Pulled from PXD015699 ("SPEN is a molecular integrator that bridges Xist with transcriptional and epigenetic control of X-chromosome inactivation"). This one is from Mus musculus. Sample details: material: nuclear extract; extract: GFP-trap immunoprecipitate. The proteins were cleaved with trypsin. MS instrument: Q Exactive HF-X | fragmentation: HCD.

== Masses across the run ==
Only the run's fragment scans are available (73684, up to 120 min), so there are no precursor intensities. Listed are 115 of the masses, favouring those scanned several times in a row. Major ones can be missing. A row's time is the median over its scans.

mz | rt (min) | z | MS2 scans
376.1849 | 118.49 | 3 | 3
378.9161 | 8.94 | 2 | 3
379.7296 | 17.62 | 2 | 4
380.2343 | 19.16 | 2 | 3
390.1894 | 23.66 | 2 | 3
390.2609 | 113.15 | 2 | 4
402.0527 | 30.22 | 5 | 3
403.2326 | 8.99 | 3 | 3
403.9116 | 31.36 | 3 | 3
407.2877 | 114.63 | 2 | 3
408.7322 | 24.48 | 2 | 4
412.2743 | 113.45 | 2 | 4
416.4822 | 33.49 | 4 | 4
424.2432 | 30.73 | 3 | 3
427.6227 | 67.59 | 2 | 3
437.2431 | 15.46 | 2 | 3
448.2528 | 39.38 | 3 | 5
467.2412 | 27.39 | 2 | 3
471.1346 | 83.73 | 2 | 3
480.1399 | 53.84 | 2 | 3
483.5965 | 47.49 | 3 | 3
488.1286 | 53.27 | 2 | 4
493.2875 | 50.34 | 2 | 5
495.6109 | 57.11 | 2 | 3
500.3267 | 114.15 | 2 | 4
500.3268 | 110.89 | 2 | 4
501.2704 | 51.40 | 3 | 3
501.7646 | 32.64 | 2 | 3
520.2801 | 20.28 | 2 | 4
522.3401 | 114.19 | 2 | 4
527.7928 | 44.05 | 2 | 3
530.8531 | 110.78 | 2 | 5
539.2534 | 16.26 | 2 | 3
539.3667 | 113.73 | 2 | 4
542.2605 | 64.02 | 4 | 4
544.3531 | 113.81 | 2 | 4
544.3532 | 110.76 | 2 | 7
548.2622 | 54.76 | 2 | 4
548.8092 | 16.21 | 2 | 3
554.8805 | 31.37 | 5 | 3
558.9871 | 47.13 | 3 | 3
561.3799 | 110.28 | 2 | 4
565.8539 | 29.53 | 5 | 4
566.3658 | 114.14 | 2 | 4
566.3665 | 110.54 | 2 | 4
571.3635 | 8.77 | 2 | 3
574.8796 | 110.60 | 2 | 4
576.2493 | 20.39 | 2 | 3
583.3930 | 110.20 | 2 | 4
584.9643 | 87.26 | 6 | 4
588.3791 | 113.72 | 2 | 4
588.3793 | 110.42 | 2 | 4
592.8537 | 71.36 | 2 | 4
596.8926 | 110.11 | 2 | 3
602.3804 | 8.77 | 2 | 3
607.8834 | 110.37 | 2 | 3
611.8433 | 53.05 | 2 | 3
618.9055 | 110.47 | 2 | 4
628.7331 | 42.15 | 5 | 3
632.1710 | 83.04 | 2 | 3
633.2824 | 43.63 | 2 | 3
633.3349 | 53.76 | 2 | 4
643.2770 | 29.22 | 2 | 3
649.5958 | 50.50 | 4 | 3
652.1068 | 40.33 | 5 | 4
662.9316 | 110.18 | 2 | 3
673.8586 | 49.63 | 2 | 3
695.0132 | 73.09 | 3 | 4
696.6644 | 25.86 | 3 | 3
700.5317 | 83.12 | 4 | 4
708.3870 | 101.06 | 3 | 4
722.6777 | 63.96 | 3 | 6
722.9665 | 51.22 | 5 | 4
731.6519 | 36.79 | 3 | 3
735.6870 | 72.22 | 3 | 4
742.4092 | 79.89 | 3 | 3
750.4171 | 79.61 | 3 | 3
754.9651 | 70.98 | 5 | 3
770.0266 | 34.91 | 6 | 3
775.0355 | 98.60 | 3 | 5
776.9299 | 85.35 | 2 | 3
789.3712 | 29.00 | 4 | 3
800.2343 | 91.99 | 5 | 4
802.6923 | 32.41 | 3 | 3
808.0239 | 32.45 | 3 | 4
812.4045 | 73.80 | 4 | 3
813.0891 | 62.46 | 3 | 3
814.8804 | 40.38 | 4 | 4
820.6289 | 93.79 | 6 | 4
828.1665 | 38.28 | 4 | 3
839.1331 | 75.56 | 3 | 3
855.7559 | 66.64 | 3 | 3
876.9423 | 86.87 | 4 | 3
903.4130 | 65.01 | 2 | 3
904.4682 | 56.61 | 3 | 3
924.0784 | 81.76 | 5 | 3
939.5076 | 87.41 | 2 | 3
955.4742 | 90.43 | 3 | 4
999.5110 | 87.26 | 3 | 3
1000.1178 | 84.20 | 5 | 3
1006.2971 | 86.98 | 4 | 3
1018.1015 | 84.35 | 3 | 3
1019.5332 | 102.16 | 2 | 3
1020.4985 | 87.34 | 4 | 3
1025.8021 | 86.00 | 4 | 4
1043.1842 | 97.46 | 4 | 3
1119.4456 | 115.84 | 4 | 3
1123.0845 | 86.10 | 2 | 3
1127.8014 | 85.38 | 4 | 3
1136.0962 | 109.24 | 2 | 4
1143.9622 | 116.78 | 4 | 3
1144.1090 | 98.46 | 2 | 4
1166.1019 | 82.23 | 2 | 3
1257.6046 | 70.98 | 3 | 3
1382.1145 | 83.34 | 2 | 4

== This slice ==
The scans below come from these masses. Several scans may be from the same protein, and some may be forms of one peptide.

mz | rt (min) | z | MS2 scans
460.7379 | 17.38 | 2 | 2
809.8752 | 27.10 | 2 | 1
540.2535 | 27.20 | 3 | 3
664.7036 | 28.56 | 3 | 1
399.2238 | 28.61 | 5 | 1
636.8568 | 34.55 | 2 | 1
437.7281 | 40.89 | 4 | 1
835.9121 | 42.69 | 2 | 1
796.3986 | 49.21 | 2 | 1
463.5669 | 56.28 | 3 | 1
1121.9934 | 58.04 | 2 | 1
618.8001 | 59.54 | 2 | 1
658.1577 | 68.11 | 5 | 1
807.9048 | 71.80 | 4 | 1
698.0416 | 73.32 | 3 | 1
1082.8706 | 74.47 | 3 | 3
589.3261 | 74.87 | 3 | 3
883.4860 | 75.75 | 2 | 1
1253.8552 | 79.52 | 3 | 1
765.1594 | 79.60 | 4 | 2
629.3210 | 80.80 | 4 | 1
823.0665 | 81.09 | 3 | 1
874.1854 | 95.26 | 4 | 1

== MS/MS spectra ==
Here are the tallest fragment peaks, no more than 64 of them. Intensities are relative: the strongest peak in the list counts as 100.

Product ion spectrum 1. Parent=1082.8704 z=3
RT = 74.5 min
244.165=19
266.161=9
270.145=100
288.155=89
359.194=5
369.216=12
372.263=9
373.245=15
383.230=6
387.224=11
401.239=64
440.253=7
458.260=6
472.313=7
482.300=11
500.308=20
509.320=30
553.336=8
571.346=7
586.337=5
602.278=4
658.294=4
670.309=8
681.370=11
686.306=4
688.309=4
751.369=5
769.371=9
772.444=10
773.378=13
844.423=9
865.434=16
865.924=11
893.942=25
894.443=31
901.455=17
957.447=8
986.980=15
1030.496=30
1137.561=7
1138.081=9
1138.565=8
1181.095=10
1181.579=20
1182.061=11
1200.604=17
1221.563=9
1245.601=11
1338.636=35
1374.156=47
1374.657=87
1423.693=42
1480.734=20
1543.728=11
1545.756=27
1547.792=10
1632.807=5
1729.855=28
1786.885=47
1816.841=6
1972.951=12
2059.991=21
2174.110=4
Top hit: SSIIVAADESTISWGPSPTFGELGYGDHKPK
Certainty: 99%
From: Protein RCC2 (Rcc2, Q8BK67)
Labelled peaks: 244.165 = y2 | 266.161 = int. HK | 270.145 = b3-H2O | 288.155 = b3 | 372.263 = y3 | 373.245 = a4 | 383.230 = b4-H2O | 401.239 = b4 | 472.313 = a5 | 482.300 = b5-H2O | 500.308 = b5 | 509.320 = y4 | 553.336 = b6-H2O | 571.346 = b6 | 681.370 = y6 | 773.378 = y14²⁺ | 844.423 = y7 | 865.434 = y16²⁺ | 893.942 = y17²⁺ | 894.443 = y17²⁺ iso1 | 901.455 = y8 | 986.980 = y18²⁺ | 1030.496 = y19²⁺ | 1137.561 = y21²⁺ | 1181.095 = y22²⁺ | 1200.604 = y11 | 1245.601 = y23²⁺ | 1338.636 = y25²⁺ | 1374.156 = y26²⁺ | 1374.657 = y26²⁺ iso1 | 1423.693 = y27²⁺ | 1545.756 = y14 | 1632.807 = y15 | 1729.855 = y16 | 1786.885 = y17 | 1972.951 = y18 | 2059.991 = y19

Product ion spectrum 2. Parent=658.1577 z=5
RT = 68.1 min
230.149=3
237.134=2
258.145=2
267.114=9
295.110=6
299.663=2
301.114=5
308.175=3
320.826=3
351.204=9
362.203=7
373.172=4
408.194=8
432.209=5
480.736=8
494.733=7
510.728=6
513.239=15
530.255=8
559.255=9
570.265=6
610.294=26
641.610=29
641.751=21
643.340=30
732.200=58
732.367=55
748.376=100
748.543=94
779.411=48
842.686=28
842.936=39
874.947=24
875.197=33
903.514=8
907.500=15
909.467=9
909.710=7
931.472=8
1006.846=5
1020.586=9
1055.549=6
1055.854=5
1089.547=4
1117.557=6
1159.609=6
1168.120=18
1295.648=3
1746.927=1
Top hit: TKDGQILPVPNVVVRDVACGANHTLVLDSQK
Certainty: 60%
From: Protein RCC2 (Rcc2, Q8BK67), if the peptide is right
Labelled peaks: 230.149 = b2 | 258.145 = y2-NH3 | 362.203 = y3 | 530.255 = b5 | 643.340 = b6 | 903.514 = y8 | 1168.120 = y22²⁺

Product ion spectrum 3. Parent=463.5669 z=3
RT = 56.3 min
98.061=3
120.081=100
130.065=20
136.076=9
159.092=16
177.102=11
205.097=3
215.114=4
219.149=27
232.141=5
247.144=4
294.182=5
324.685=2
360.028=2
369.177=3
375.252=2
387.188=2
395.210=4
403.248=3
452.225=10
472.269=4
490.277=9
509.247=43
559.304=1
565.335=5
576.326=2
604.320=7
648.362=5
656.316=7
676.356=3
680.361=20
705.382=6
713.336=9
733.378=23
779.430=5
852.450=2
Top hit: RVFSWGFGGYGR
Certainty: 99%
From: Protein RCC2 (Rcc2, Q8BK67)
Labelled peaks: 120.081 = b2-NH3²⁺ | 136.076 = imm Y | 159.092 = imm W | 177.102 = int. GF-CO | 205.097 = int. GF | 215.114 = y2-NH3 | 219.149 = int. VF-CO | 232.141 = y2 | 247.144 = int. VF | 375.252 = a3 | 403.248 = b3 | 452.225 = y4 | 472.269 = b4-H2O | 490.277 = b4 | 509.247 = y5 | 648.362 = a5 | 656.316 = y6 | 676.356 = b5 | 705.382 = a6 | 713.336 = y7 | 733.378 = b6

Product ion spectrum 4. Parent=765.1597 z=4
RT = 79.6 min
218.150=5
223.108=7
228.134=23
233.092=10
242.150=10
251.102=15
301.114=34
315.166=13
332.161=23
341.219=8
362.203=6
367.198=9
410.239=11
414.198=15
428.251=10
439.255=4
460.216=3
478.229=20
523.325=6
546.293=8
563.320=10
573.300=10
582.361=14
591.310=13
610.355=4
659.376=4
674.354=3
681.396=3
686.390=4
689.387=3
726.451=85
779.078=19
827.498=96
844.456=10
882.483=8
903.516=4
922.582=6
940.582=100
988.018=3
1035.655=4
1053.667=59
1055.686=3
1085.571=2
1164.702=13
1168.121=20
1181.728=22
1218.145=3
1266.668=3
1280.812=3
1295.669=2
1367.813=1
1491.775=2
Top hit: DGQILPVPNVVVRDVACGANHTLVLDSQK
Certainty: 90%
From: Protein RCC2 (Rcc2, Q8BK67)
Labelled peaks: 301.114 = b3 | 362.203 = y3 | 414.198 = b4 | 689.387 = y6 | 779.078 = y22³⁺ | 844.456 = y24³⁺ | 903.516 = y8 | 1168.121 = y22²⁺
Apparently also in the isolation window: YSVQLLTPANLLAK (2+), giving 218.150 = y2 | 251.102 = b2 | 478.229 = b4 | 726.451 = y7 | 827.498 = y8 | 940.582 = y9 | 1053.667 = y10 | 1181.728 = y11

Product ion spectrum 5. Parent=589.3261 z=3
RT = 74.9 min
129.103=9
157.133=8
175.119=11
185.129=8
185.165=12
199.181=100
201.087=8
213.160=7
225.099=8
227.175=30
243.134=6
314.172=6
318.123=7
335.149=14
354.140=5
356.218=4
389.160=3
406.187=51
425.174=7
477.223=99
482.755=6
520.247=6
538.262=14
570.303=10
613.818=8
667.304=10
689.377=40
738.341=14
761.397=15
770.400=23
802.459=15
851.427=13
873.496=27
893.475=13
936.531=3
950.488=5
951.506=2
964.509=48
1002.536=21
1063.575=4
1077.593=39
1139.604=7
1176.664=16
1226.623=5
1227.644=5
Top hit: LIEALSHEAIVLAACGR
Certainty: 99%
From: Protein RCC2 (Rcc2, Q8BK67)
Labelled peaks: 157.133 = int. AL-CO | 175.119 = y1 | 185.129 = int. AL | 185.165 = int. IV-CO | 199.181 = a2 | 201.087 = int. EA | 213.160 = int. IV | 225.099 = int. SH | 227.175 = b2 | 243.134 = int. IE | 314.172 = int. IEA | 318.123 = y3-NH3 | 335.149 = y3 | 354.140 = int. SHE | 356.218 = b3 | 389.160 = y4-NH3 | 406.187 = y4 | 477.223 = y5 | 482.755 = b9²⁺ | 570.303 = y11²⁺ | 613.818 = y12²⁺ | 689.377 = y7 | 761.397 = y15-H2O²⁺ | 770.400 = y15²⁺ | 802.459 = y8 | 873.496 = y9 | 893.475 = b8 | 964.509 = b9 | 1002.536 = y10 | 1077.593 = b10 | 1139.604 = y11 | 1176.664 = b11 | 1226.623 = y12

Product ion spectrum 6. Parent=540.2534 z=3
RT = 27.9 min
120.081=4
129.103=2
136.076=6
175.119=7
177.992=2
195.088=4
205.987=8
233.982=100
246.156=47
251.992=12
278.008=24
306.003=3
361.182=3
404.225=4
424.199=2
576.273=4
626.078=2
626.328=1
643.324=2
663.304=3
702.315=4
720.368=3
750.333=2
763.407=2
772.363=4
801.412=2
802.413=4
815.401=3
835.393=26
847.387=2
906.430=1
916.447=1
Top hit: KGAAWEEPSSGN[Deamidated]GTAR
Certainty: 98%
From: Protein RCC2 (Rcc2, Q8BK67)
Labelled peaks: 120.081 = b3-H2O²⁺ | 175.119 = y1 | 246.156 = y2 | 404.225 = y4 | 424.199 = y9²⁺ | 576.273 = y6 | 643.324 = b6 | 663.304 = y7 | 750.333 = y8 | 772.363 = b7 | 847.387 = y9

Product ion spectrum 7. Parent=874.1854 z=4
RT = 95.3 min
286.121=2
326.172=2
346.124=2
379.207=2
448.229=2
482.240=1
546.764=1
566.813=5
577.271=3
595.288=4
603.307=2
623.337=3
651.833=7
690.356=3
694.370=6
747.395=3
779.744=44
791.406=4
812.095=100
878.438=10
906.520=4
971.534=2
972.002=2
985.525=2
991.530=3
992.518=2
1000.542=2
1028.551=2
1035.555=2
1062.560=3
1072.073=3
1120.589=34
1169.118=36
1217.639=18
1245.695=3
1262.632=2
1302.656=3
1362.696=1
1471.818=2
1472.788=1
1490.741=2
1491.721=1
Top hit: SEEYAEQLHVQLADKDLYVAEALSTLESWR
Certainty: 90%
From: Outer dense fiber protein 2 (Odf2, A3KGV1)
Labelled peaks: 346.124 = b3 | 448.229 = y3 | 577.271 = y4 | 690.356 = y5 | 791.406 = y6 | 878.438 = y7 | 991.530 = y8 | 1062.560 = y9 | 1262.632 = y11
Apparently also in the isolation window: GMPPPSNWRQPELPEVIAMLGFR (3+), giving 286.121 = b3 | 379.207 = y3 | 623.337 = y5 | 694.370 = y6 | 906.520 = y8 | 1245.695 = y11

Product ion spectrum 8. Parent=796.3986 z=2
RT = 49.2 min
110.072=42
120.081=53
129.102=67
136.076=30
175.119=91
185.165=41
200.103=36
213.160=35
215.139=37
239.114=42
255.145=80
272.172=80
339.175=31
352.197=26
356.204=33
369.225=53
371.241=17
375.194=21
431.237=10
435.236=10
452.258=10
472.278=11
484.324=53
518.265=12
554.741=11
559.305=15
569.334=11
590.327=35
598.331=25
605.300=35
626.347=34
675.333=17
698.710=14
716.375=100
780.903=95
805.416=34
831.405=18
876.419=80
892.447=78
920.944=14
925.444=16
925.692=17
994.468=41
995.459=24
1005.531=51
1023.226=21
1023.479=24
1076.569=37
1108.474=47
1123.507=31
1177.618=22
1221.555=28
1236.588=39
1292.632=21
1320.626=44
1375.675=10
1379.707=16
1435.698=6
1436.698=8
Top hit: AQRIEYDCELVPR
Certainty: 99%
From: Protein RCC2 (Rcc2, Q8BK67)
Labelled peaks: 136.076 = imm Y | 175.119 = y1 | 200.103 = b2 | 255.145 = y2-NH3 | 272.172 = y2 | 339.175 = b3-NH3 | 356.204 = b3 | 371.241 = y3 | 452.258 = b4-NH3 | 484.324 = y4 | 554.741 = b9²⁺ | 598.331 = b5 | 716.375 = y6 | 831.405 = y7 | 876.419 = b7 | 994.468 = y8 | 1108.474 = b9 | 1123.507 = y9 | 1221.555 = b10 | 1236.588 = y10 | 1292.632 = a11 | 1320.626 = b11 | 1375.675 = y11-NH3
Apparently also in the isolation window: VLTTTALSTVSSGAQR (2+), giving 213.160 = b2 | 431.237 = y4 | 518.265 = y5 | 605.300 = y6 | 805.416 = y8 | 892.447 = y9 | 1005.531 = y10 | 1076.569 = y11 | 1177.618 = y12 | 1379.707 = y14

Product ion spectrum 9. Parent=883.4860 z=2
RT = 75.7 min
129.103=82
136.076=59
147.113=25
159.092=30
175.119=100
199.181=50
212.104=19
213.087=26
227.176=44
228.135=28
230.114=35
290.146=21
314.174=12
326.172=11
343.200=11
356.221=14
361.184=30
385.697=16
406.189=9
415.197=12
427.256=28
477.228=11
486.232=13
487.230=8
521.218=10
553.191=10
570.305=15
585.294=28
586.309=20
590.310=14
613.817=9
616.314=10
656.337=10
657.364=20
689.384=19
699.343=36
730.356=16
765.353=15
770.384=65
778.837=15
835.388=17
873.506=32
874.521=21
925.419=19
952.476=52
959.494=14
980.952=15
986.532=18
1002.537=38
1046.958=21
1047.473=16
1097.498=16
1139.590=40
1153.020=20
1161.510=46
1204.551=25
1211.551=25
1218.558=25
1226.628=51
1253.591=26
Same neutral mass as scan 5, at another charge. The peaks in common include scan 5's y5, y7, y9, y10, y11, y11²⁺, y12 and y12²⁺.
Top hit: LIEALSHEAIVLAACGR
Certainty: 99%
From: Protein RCC2 (Rcc2, Q8BK67)
Labelled peaks: 175.119 = y1 | 199.181 = a2 | 227.176 = b2 | 314.174 = int. IEA | 356.221 = b3 | 406.189 = y4 | 427.256 = b4 | 477.228 = y5 | 570.305 = y11²⁺ | 590.310 = y6 | 613.817 = y12²⁺ | 689.384 = y7 | 873.506 = y9 | 1002.537 = y10 | 1139.590 = y11 | 1226.628 = y12

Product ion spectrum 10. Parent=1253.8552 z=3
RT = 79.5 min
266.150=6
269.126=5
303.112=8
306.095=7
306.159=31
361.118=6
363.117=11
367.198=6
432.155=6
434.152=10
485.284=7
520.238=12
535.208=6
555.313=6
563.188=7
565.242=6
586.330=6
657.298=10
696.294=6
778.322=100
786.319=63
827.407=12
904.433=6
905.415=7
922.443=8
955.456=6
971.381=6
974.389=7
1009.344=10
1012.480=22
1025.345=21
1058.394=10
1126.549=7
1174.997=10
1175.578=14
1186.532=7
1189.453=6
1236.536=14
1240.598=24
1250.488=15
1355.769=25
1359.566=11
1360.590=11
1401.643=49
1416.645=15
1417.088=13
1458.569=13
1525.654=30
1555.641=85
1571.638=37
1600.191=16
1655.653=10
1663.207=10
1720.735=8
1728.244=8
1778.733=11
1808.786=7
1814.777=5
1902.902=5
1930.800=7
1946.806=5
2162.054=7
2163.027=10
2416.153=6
Top hit: MACGAEFSM[Oxidation]LMDCKGN[Ammonia-loss]LYSFGCPEYGQLGHNSDGK
Certainty: 15%
Also possible: MACGAEFSMLM[Oxidation]DCKGN[Ammonia-loss]LYSFGCPEYGQLGHNSDGK, 15%
From: Protein RCC2 (Rcc2, Q8BK67), if the peptide is right
Labelled peaks (top candidate): 303.112 = int. ACGA | 306.095 = b3 | 361.118 = int. CGAE | 363.117 = b4 | 434.152 = b5 | 520.238 = y5 | 563.188 = b6 | 657.298 = y6 | 696.294 = y7-H2O | 827.407 = y8 | 955.456 = y9 | 974.389 = b18-NH3²⁺ | 1012.480 = y10 | 1401.643 = y13 | 1458.569 = b27-NH3²⁺ | 1525.654 = y28²⁺ | 1778.733 = b33²⁺ | 1814.777 = y34²⁺

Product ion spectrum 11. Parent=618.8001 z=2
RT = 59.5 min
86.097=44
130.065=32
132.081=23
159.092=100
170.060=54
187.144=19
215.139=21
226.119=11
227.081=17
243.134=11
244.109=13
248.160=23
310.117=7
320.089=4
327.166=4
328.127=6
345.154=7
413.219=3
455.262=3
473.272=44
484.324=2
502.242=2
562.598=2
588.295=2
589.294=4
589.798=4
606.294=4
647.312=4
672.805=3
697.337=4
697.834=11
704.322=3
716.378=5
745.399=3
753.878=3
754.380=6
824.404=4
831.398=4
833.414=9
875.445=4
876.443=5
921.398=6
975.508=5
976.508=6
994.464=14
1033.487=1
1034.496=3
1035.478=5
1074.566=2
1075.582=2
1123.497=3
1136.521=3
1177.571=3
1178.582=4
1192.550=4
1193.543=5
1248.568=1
Against scan 8, the neutral mass is about 355.20 Da lighter. Recurring here: that scan's y4, y6, y7, y8 and y9. Moved by the same mass: that scan's b5 to 243.134 (b2 here).
Top hit: IEYDCELVPR
Certainty: 99%
From: Protein RCC2 (Rcc2, Q8BK67)
Labelled peaks: 86.097 = imm L/I | 215.139 = a2 | 243.134 = b2 | 484.324 = y4 | 716.378 = y6 | 831.398 = y7 | 994.464 = y8 | 1123.497 = y9
Apparently also in the isolation window: WGTLTDCVVMRDPQTK (3+), giving 244.109 = b2 | 248.160 = y2 | 345.154 = b3 | 473.272 = y4 | 588.295 = y5 | 875.445 = y7

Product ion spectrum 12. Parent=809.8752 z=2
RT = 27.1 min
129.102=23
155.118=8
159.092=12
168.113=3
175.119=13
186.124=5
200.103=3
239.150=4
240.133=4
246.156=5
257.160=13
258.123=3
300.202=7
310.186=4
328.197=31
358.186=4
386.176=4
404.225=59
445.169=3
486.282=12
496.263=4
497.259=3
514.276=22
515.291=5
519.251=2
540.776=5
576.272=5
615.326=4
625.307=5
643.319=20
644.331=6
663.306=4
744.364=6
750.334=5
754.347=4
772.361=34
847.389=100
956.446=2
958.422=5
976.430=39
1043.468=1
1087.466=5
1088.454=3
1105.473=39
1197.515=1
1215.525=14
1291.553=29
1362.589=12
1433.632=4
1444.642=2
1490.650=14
The same neutral mass as scan 6, in a different charge state. Recurring here: scan 6's b7, y1, y2, y4, y6, y7, y8 and y9.
Top hit: KGAAWEEPSSGN[Deamidated]GTAR
Certainty: 99%
From: Protein RCC2 (Rcc2, Q8BK67)
Labelled peaks: 159.092 = imm W | 168.113 = b2-H2O | 175.119 = y1 | 186.124 = b2 | 200.103 = int. GAA | 239.150 = b3-H2O | 240.133 = b3-NH3 | 246.156 = y2 | 257.160 = b3 | 258.123 = int. AW | 300.202 = a4 | 310.186 = b4-H2O | 328.197 = b4 | 404.225 = y4 | 445.169 = int. WEE | 486.282 = a5 | 496.263 = b5-H2O | 514.276 = b5 | 519.251 = y5 | 576.272 = y6 | 615.326 = a6 | 625.307 = b6-H2O | 643.319 = b6 | 663.306 = y7 | 744.364 = a7 | 750.334 = y8 | 754.347 = b7-H2O | 772.361 = b7 | 847.389 = y9 | 956.446 = b9 | 958.422 = y10-H2O | 976.430 = y10 | 1043.468 = b10 | 1087.466 = y11-H2O | 1088.454 = y11-NH3 | 1105.473 = y11 | 1197.515 = b12-H2O | 1215.525 = b12 | 1291.553 = y12 | 1362.589 = y13 | 1433.632 = y14 | 1444.642 = b15 | 1490.650 = y15

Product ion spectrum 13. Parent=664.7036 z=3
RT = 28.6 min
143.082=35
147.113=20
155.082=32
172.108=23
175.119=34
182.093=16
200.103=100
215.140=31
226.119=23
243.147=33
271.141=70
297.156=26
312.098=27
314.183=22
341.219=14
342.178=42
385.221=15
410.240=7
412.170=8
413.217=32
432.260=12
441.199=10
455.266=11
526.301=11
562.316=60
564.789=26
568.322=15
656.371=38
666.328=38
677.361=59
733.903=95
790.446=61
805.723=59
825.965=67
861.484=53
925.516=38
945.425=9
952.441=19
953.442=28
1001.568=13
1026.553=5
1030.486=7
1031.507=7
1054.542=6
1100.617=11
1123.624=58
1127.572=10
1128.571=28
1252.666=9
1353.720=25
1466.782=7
Top hit: AAGAAAIITEPEHTKERVK
Certainty: 99%
From: Protein RCC2 (Rcc2, Q8BK67)
Labelled peaks: 143.082 = b2 | 147.113 = y1 | 172.108 = a3 | 182.093 = b3-H2O | 200.103 = b3 | 215.140 = int. IT | 243.147 = a4 | 271.141 = b4 | 314.183 = a5 | 342.178 = b5 | 385.221 = a6 | 413.217 = b6 | 526.301 = b7 | 562.316 = y9²⁺ | 677.361 = y11²⁺ | 733.903 = y12²⁺ | 790.446 = y13²⁺ | 825.965 = y14²⁺ | 861.484 = y15²⁺ | 925.516 = y17²⁺ | 1123.624 = y9 | 1252.666 = y10 | 1353.720 = y11

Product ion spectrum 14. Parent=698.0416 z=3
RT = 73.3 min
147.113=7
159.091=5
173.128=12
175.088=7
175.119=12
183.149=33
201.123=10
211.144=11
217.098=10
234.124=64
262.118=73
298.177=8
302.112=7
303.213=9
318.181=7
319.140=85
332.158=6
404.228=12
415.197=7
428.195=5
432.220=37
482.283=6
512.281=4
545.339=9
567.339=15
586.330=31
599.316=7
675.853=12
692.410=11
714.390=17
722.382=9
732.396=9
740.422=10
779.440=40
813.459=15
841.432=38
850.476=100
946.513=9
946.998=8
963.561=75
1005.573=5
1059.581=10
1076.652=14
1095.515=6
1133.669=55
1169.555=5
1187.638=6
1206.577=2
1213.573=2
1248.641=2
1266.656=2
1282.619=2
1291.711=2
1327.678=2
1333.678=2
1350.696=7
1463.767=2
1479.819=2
Top hit: LSPISMLYQDSDKNVILR
Certainty: 90%
From: Growth/differentiation factor 3 (Gdf3, Q07104)
Labelled peaks: 173.128 = a2 | 175.119 = y1 | 201.123 = b2 | 298.177 = b3 | 675.853 = y11²⁺ | 732.396 = y12²⁺ | 841.432 = y14²⁺ | 1059.581 = y9 | 1187.638 = y10 | 1333.678 = y11-NH3 | 1350.696 = y11
Apparently also in the isolation window: NFGLIASFLERK (2+), giving 147.113 = y1 | 262.118 = b2 | 303.213 = y2 | 319.140 = b3 | 545.339 = y4 | 692.410 = y5 | 779.440 = y6 | 850.476 = y7 | 963.561 = y8 | 1076.652 = y9 | 1133.669 = y10

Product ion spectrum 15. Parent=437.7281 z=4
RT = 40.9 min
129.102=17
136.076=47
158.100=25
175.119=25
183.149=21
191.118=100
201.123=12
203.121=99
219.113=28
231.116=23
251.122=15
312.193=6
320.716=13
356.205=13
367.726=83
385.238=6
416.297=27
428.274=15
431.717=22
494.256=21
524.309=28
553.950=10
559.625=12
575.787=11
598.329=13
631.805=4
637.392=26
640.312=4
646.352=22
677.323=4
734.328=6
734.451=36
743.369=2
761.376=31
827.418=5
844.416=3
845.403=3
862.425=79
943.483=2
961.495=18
Compared with scan 8, the neutral mass is about 156.10 Da heavier. Recurring here: that scan's b3, b5 and y1. Moved by the same mass: that scan's y2 to 428.274 (y3 here).
Top hit: AQRIEYDCELVPRR
Certainty: 99%
From: Protein RCC2 (Rcc2, Q8BK67)
Labelled peaks: 136.076 = imm Y | 175.119 = y1 | 320.716 = y5²⁺ | 356.205 = b3 | 385.238 = y6²⁺ | 428.274 = y3 | 494.256 = y8²⁺ | 559.625 = y13³⁺ | 575.787 = y9²⁺ | 598.329 = b5 | 640.312 = y10²⁺
Apparently also in the isolation window: AFMVTDDDIRK (3+), giving 219.113 = b2 | 416.297 = y3 | 646.352 = y5 | 761.376 = y6 | 862.425 = y7 | 961.495 = y8

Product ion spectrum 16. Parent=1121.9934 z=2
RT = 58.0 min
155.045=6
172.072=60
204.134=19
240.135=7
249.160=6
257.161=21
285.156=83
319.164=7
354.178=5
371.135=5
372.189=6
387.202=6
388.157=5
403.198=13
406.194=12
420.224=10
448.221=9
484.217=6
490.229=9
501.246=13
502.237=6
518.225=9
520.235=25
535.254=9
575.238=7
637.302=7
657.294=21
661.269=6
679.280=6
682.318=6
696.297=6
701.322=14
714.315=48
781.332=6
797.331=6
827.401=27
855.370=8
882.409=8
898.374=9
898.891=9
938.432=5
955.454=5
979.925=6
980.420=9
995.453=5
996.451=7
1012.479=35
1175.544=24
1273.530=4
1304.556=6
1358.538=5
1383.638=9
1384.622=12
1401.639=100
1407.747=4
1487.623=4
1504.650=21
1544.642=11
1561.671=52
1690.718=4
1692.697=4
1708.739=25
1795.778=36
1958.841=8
Top hit: GNLYSFGCPEYGQLGHNSDGK
Certainty: 99%
From: Protein RCC2 (Rcc2, Q8BK67)
Labelled peaks: 155.045 = b2-NH3 | 172.072 = b2 | 204.134 = y2 | 257.161 = a3 | 285.156 = b3 | 319.164 = y3 | 406.194 = y4 | 420.224 = a4 | 448.221 = b4 | 518.225 = b5-NH3 | 520.235 = y5 | 535.254 = b5 | 657.294 = y6 | 682.318 = b6 | 696.297 = y7-H2O | 701.322 = y13²⁺ | 714.315 = y7 | 781.332 = y15²⁺ | 827.401 = y8 | 938.432 = y9-NH3 | 955.454 = y9 | 979.925 = y18²⁺ | 980.420 = y18²⁺ iso1 | 995.453 = y10-NH3 | 1012.479 = y10 | 1175.544 = y11 | 1383.638 = y13-H2O | 1384.622 = y13-NH3 | 1401.639 = y13 | 1487.623 = y14-NH3 | 1504.650 = y14 | 1544.642 = y15-NH3 | 1561.671 = y15 | 1690.718 = y16-H2O | 1708.739 = y16 | 1795.778 = y17 | 1958.841 = y18

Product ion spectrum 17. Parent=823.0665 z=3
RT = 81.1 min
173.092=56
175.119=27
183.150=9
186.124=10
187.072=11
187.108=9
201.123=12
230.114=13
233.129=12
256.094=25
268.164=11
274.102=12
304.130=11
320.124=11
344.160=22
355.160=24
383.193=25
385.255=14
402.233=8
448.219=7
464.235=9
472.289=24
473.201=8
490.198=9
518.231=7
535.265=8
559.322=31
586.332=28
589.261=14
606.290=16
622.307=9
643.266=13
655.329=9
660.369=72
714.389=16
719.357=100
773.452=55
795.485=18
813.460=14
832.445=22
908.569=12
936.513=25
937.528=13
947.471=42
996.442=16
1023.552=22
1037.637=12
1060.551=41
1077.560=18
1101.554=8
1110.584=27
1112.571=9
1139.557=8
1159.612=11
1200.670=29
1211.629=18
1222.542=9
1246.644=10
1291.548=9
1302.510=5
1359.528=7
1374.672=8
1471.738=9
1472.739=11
Top hit: ASYANVFGDAPYTSSYLTSSPIR
Certainty: 99%
From: Outer dense fiber protein 2 (Odf2, A3KGV1)
Labelled peaks: 175.119 = y1 | 304.130 = b3-H2O | 320.124 = int. FGD | 385.255 = y3 | 448.219 = int. YANV | 472.289 = y4 | 490.198 = b5-NH3 | 559.322 = y5 | 589.261 = b6-NH3 | 606.290 = b6 | 660.369 = y6 | 773.452 = y7 | 936.513 = y8 | 996.442 = b10 | 1023.552 = y9 | 1110.584 = y10 | 1211.629 = y11 | 1471.738 = y13 | 1472.739 = y13 iso1

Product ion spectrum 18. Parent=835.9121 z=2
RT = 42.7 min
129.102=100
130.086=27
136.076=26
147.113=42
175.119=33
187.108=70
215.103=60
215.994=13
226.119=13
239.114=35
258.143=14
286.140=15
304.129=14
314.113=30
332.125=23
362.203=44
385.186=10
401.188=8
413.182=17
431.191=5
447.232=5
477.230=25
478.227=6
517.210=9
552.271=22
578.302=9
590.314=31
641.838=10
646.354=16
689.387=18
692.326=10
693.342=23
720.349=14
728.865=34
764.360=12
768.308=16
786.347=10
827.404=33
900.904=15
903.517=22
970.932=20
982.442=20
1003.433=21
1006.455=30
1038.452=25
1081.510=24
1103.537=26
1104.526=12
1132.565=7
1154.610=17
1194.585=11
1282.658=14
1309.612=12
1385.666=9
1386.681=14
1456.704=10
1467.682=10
Against scan 4, this peptide measures about 1386.80 Da lighter. The peaks in common include scan 4's y3, y6 and y8.
Top hit: DVACGANHTLVLDSQK
Certainty: 99%
From: Protein RCC2 (Rcc2, Q8BK67)
Labelled peaks: 129.102 = y1-H2O | 130.086 = y1-NH3 | 147.113 = y1 | 187.108 = a2 | 215.103 = b2 | 239.114 = int. HT | 258.143 = a3 | 286.140 = b3 | 362.203 = y3 | 477.230 = y4 | 517.210 = b6 | 590.314 = y5 | 641.838 = y12²⁺ | 689.387 = y6 | 693.342 = y13²⁺ | 720.349 = y14-NH3²⁺ | 728.865 = y14²⁺ | 768.308 = b8 | 827.404 = p-NH3²⁺ | 903.517 = y8 | 982.442 = b10 | 1081.510 = b11 | 1154.610 = y10 | 1194.585 = b12 | 1282.658 = y12 | 1309.612 = b13 | 1385.666 = y13 | 1386.681 = y13 iso1 | 1456.704 = y14

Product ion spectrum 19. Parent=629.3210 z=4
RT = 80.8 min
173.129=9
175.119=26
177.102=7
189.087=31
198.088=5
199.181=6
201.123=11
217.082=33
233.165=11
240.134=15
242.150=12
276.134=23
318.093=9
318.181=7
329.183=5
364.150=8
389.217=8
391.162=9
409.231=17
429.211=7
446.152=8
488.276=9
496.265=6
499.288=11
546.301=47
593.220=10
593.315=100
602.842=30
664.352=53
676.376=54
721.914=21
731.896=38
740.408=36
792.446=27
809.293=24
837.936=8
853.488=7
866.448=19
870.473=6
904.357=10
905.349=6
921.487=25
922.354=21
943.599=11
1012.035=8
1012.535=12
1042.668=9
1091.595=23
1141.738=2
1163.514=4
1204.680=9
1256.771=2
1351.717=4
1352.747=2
Top hit: SEFQDSDLLQFLGLEKAPSPHR
Certainty: 99%
From: Growth/differentiation factor 3 (Gdf3, Q07104)
Labelled peaks: 175.119 = y1 | 189.087 = a2 | 217.082 = b2 | 242.150 = int. LQ | 276.134 = int. FQ | 318.093 = int. DSD | 318.181 = int. FLG | 329.183 = int. EKA | 364.150 = b3 | 389.217 = int. LQF | 391.162 = int. FQD | 409.231 = y3 | 446.152 = int. QDSD | 496.265 = y4 | 546.301 = y10²⁺ | 593.315 = y5 | 602.842 = y11²⁺ | 664.352 = y6 | 676.376 = y12²⁺ | 731.896 = y13-NH3²⁺ | 740.408 = y13²⁺ | 792.446 = y7 | 809.293 = b7 | 853.488 = y15²⁺ | 905.349 = b8-NH3 | 921.487 = y8 | 1012.035 = y18²⁺ | 1012.535 = y18²⁺ iso1 | 1091.595 = y10 | 1163.514 = b10 | 1204.680 = y11

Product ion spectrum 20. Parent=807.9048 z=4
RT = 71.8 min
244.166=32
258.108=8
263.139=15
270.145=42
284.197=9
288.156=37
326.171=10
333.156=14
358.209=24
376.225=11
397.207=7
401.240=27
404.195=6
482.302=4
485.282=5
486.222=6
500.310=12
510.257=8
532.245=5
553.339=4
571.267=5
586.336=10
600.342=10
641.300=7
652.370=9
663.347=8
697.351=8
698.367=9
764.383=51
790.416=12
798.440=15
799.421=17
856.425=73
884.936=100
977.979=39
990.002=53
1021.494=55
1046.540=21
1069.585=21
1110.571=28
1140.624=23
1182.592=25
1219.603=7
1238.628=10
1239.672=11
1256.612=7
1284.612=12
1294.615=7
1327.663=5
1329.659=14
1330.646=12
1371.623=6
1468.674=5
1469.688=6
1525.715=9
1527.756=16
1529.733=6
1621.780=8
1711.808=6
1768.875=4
Top hit: SSIIVAADESTISWGPSPTFGELGYGD[Dehydrated]HKPK
Certainty: 25%
Also possible: SSIIVAADESTISWGPSPTFGE[Dehydrated]LGYGDHKPK, 10%
From: Protein RCC2 (Rcc2, Q8BK67), if the peptide is right
Labelled peaks (top candidate): 244.166 = y2 | 258.108 = int. AAD | 270.145 = b3-H2O | 284.197 = int. IVA | 288.156 = b3 | 401.240 = b4 | 482.302 = b5-H2O | 500.310 = b5 | 532.245 = int. PTFGE | 553.339 = b6-H2O | 764.383 = y14²⁺ | 856.425 = y16²⁺ | 884.936 = y17²⁺ | 977.979 = y18²⁺ | 1021.494 = y19²⁺ | 1182.592 = y11 | 1329.659 = y12 | 1527.756 = y14 | 1768.875 = y17

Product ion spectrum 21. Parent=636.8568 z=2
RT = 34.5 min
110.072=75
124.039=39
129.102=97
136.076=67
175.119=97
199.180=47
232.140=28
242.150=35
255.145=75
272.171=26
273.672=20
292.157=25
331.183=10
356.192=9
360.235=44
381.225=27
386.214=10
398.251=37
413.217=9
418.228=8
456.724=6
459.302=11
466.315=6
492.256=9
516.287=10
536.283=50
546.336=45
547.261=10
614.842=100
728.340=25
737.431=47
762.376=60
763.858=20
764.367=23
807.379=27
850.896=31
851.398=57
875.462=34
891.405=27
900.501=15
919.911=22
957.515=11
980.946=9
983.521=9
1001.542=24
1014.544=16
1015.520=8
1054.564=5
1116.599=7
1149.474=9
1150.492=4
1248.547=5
Top hit: LQRLPEYTPR
Certainty: 99%
From: Protein RCC2 (Rcc2, Q8BK67)
Labelled peaks: 136.076 = imm Y | 175.119 = y1 | 242.150 = b2 | 255.145 = y2-NH3 | 272.171 = y2 | 356.192 = y3-NH3 | 381.225 = b3-NH3 | 398.251 = b3 | 516.287 = y8²⁺ | 536.283 = y4 | 737.431 = b6 | 762.376 = y6 | 875.462 = y7 | 900.501 = b7 | 1001.542 = b8 | 1014.544 = y8-NH3

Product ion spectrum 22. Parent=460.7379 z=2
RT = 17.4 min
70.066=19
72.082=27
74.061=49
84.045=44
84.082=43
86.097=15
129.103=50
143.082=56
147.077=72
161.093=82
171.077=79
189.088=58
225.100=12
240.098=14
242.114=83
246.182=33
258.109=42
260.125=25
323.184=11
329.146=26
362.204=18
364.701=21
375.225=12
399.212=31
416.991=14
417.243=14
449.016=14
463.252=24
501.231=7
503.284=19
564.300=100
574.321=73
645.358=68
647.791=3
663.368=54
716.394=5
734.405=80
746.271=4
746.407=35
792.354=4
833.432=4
Top hit: SSTAAQEVK
Certainty: 99%
From: Protein RCC2 (Rcc2, Q8BK67)
Labelled peaks: 72.082 = imm V | 74.061 = imm T | 84.045 = imm E-H2O | 84.082 = imm K-NH3 | 129.103 = y1-H2O | 147.077 = a2 | 242.114 = int. STA-H2O | 246.182 = y2 | 258.109 = b3-H2O | 260.125 = int. STA | 323.184 = y6²⁺ | 329.146 = b4-H2O | 364.701 = y7-H2O²⁺ | 375.225 = y3 | 503.284 = y4 | 574.321 = y5 | 645.358 = y6 | 746.407 = y7 | 833.432 = y8

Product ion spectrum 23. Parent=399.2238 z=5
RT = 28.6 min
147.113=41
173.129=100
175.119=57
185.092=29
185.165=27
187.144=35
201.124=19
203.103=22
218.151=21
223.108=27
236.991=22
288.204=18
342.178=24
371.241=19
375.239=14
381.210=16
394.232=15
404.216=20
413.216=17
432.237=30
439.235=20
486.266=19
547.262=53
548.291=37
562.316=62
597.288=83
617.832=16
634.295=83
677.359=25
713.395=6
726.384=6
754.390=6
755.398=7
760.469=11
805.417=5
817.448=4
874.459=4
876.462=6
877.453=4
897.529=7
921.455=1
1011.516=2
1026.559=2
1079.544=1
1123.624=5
The same neutral mass as scan 13, at another charge and at about the same time. The peaks in common include scan 13's b5, b6, y1, y9, y9²⁺ and y11²⁺.
Top hit: AAGAAAIITEPEHTKERVK
Certainty: 90%
From: Protein RCC2 (Rcc2, Q8BK67)
Labelled peaks: 147.113 = y1 | 342.178 = b5 | 413.216 = b6 | 562.316 = y9²⁺ | 617.832 = y10-H2O²⁺ | 677.359 = y11²⁺ | 760.469 = y6 | 817.448 = y14-NH3²⁺ | 897.529 = y7 | 1123.624 = y9

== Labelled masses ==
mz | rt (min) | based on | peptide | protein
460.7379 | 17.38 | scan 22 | SSTAAQEVK | Rcc2
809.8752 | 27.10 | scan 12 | KGAAWEEPSSGN[Deamidated]GTAR | Rcc2
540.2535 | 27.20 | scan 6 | KGAAWEEPSSGN[Deamidated]GTAR | Rcc2
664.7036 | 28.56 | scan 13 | AAGAAAIITEPEHTKERVK | Rcc2
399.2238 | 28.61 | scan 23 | AAGAAAIITEPEHTKERVK | Rcc2
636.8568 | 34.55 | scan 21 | LQRLPEYTPR | Rcc2
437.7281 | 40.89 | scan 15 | AQRIEYDCELVPRR | Rcc2
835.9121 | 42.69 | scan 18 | DVACGANHTLVLDSQK | Rcc2
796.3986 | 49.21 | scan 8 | AQRIEYDCELVPR | Rcc2
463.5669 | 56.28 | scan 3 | RVFSWGFGGYGR | Rcc2
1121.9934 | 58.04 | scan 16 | GNLYSFGCPEYGQLGHNSDGK | Rcc2
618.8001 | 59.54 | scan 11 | IEYDCELVPR | Rcc2
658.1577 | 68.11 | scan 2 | TKDGQILPVPNVVVRDVACGANHTLVLDSQK (uncertain) | Rcc2, if the peptide is right
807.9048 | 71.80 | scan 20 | SSIIVAADESTISWGPSPTFGELGYGD[Dehydrated]HKPK (only a guess) | Rcc2, if the peptide is right
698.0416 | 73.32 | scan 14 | LSPISMLYQDSDKNVILR | Gdf3
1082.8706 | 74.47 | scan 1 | SSIIVAADESTISWGPSPTFGELGYGDHKPK | Rcc2
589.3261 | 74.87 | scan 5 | LIEALSHEAIVLAACGR | Rcc2
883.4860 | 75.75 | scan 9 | LIEALSHEAIVLAACGR | Rcc2
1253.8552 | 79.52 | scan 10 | MACGAEFSM[Oxidation]LMDCKGN[Ammonia-loss]LYSFGCPEYGQLGHNSDGK (only a guess) | Rcc2, if the peptide is right
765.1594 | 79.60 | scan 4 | DGQILPVPNVVVRDVACGANHTLVLDSQK | Rcc2
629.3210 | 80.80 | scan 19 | SEFQDSDLLQFLGLEKAPSPHR | Gdf3
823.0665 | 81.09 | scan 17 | ASYANVFGDAPYTSSYLTSSPIR | Odf2
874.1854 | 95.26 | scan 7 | SEEYAEQLHVQLADKDLYVAEALSTLESWR | Odf2

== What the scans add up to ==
- Scans 1, 3, 4, 5, 6, 8, 9, 11, 12, 13, 15, 16, 18, 21, 22 and 23: 13 peptides of Protein RCC2 (Rcc2, Q8BK67). These scans cover residues 5-20, 76-94, 193-209, 271-291, 296-309, 319-359, 438-477 and 509-518 of its 520 residues. Scans 2, 10 and 20 may belong here too.
- Scans 7 and 17: 2 peptides of Outer dense fiber protein 2 (Odf2, A3KGV1). These scans cover residues 416-445 and 802-824 of its 830 residues.
- Scans 14 and 19: 2 peptides of Growth/differentiation factor 3 (Gdf3, Q07104). These scans cover residues 23-44 and 336-353 of its 366 residues.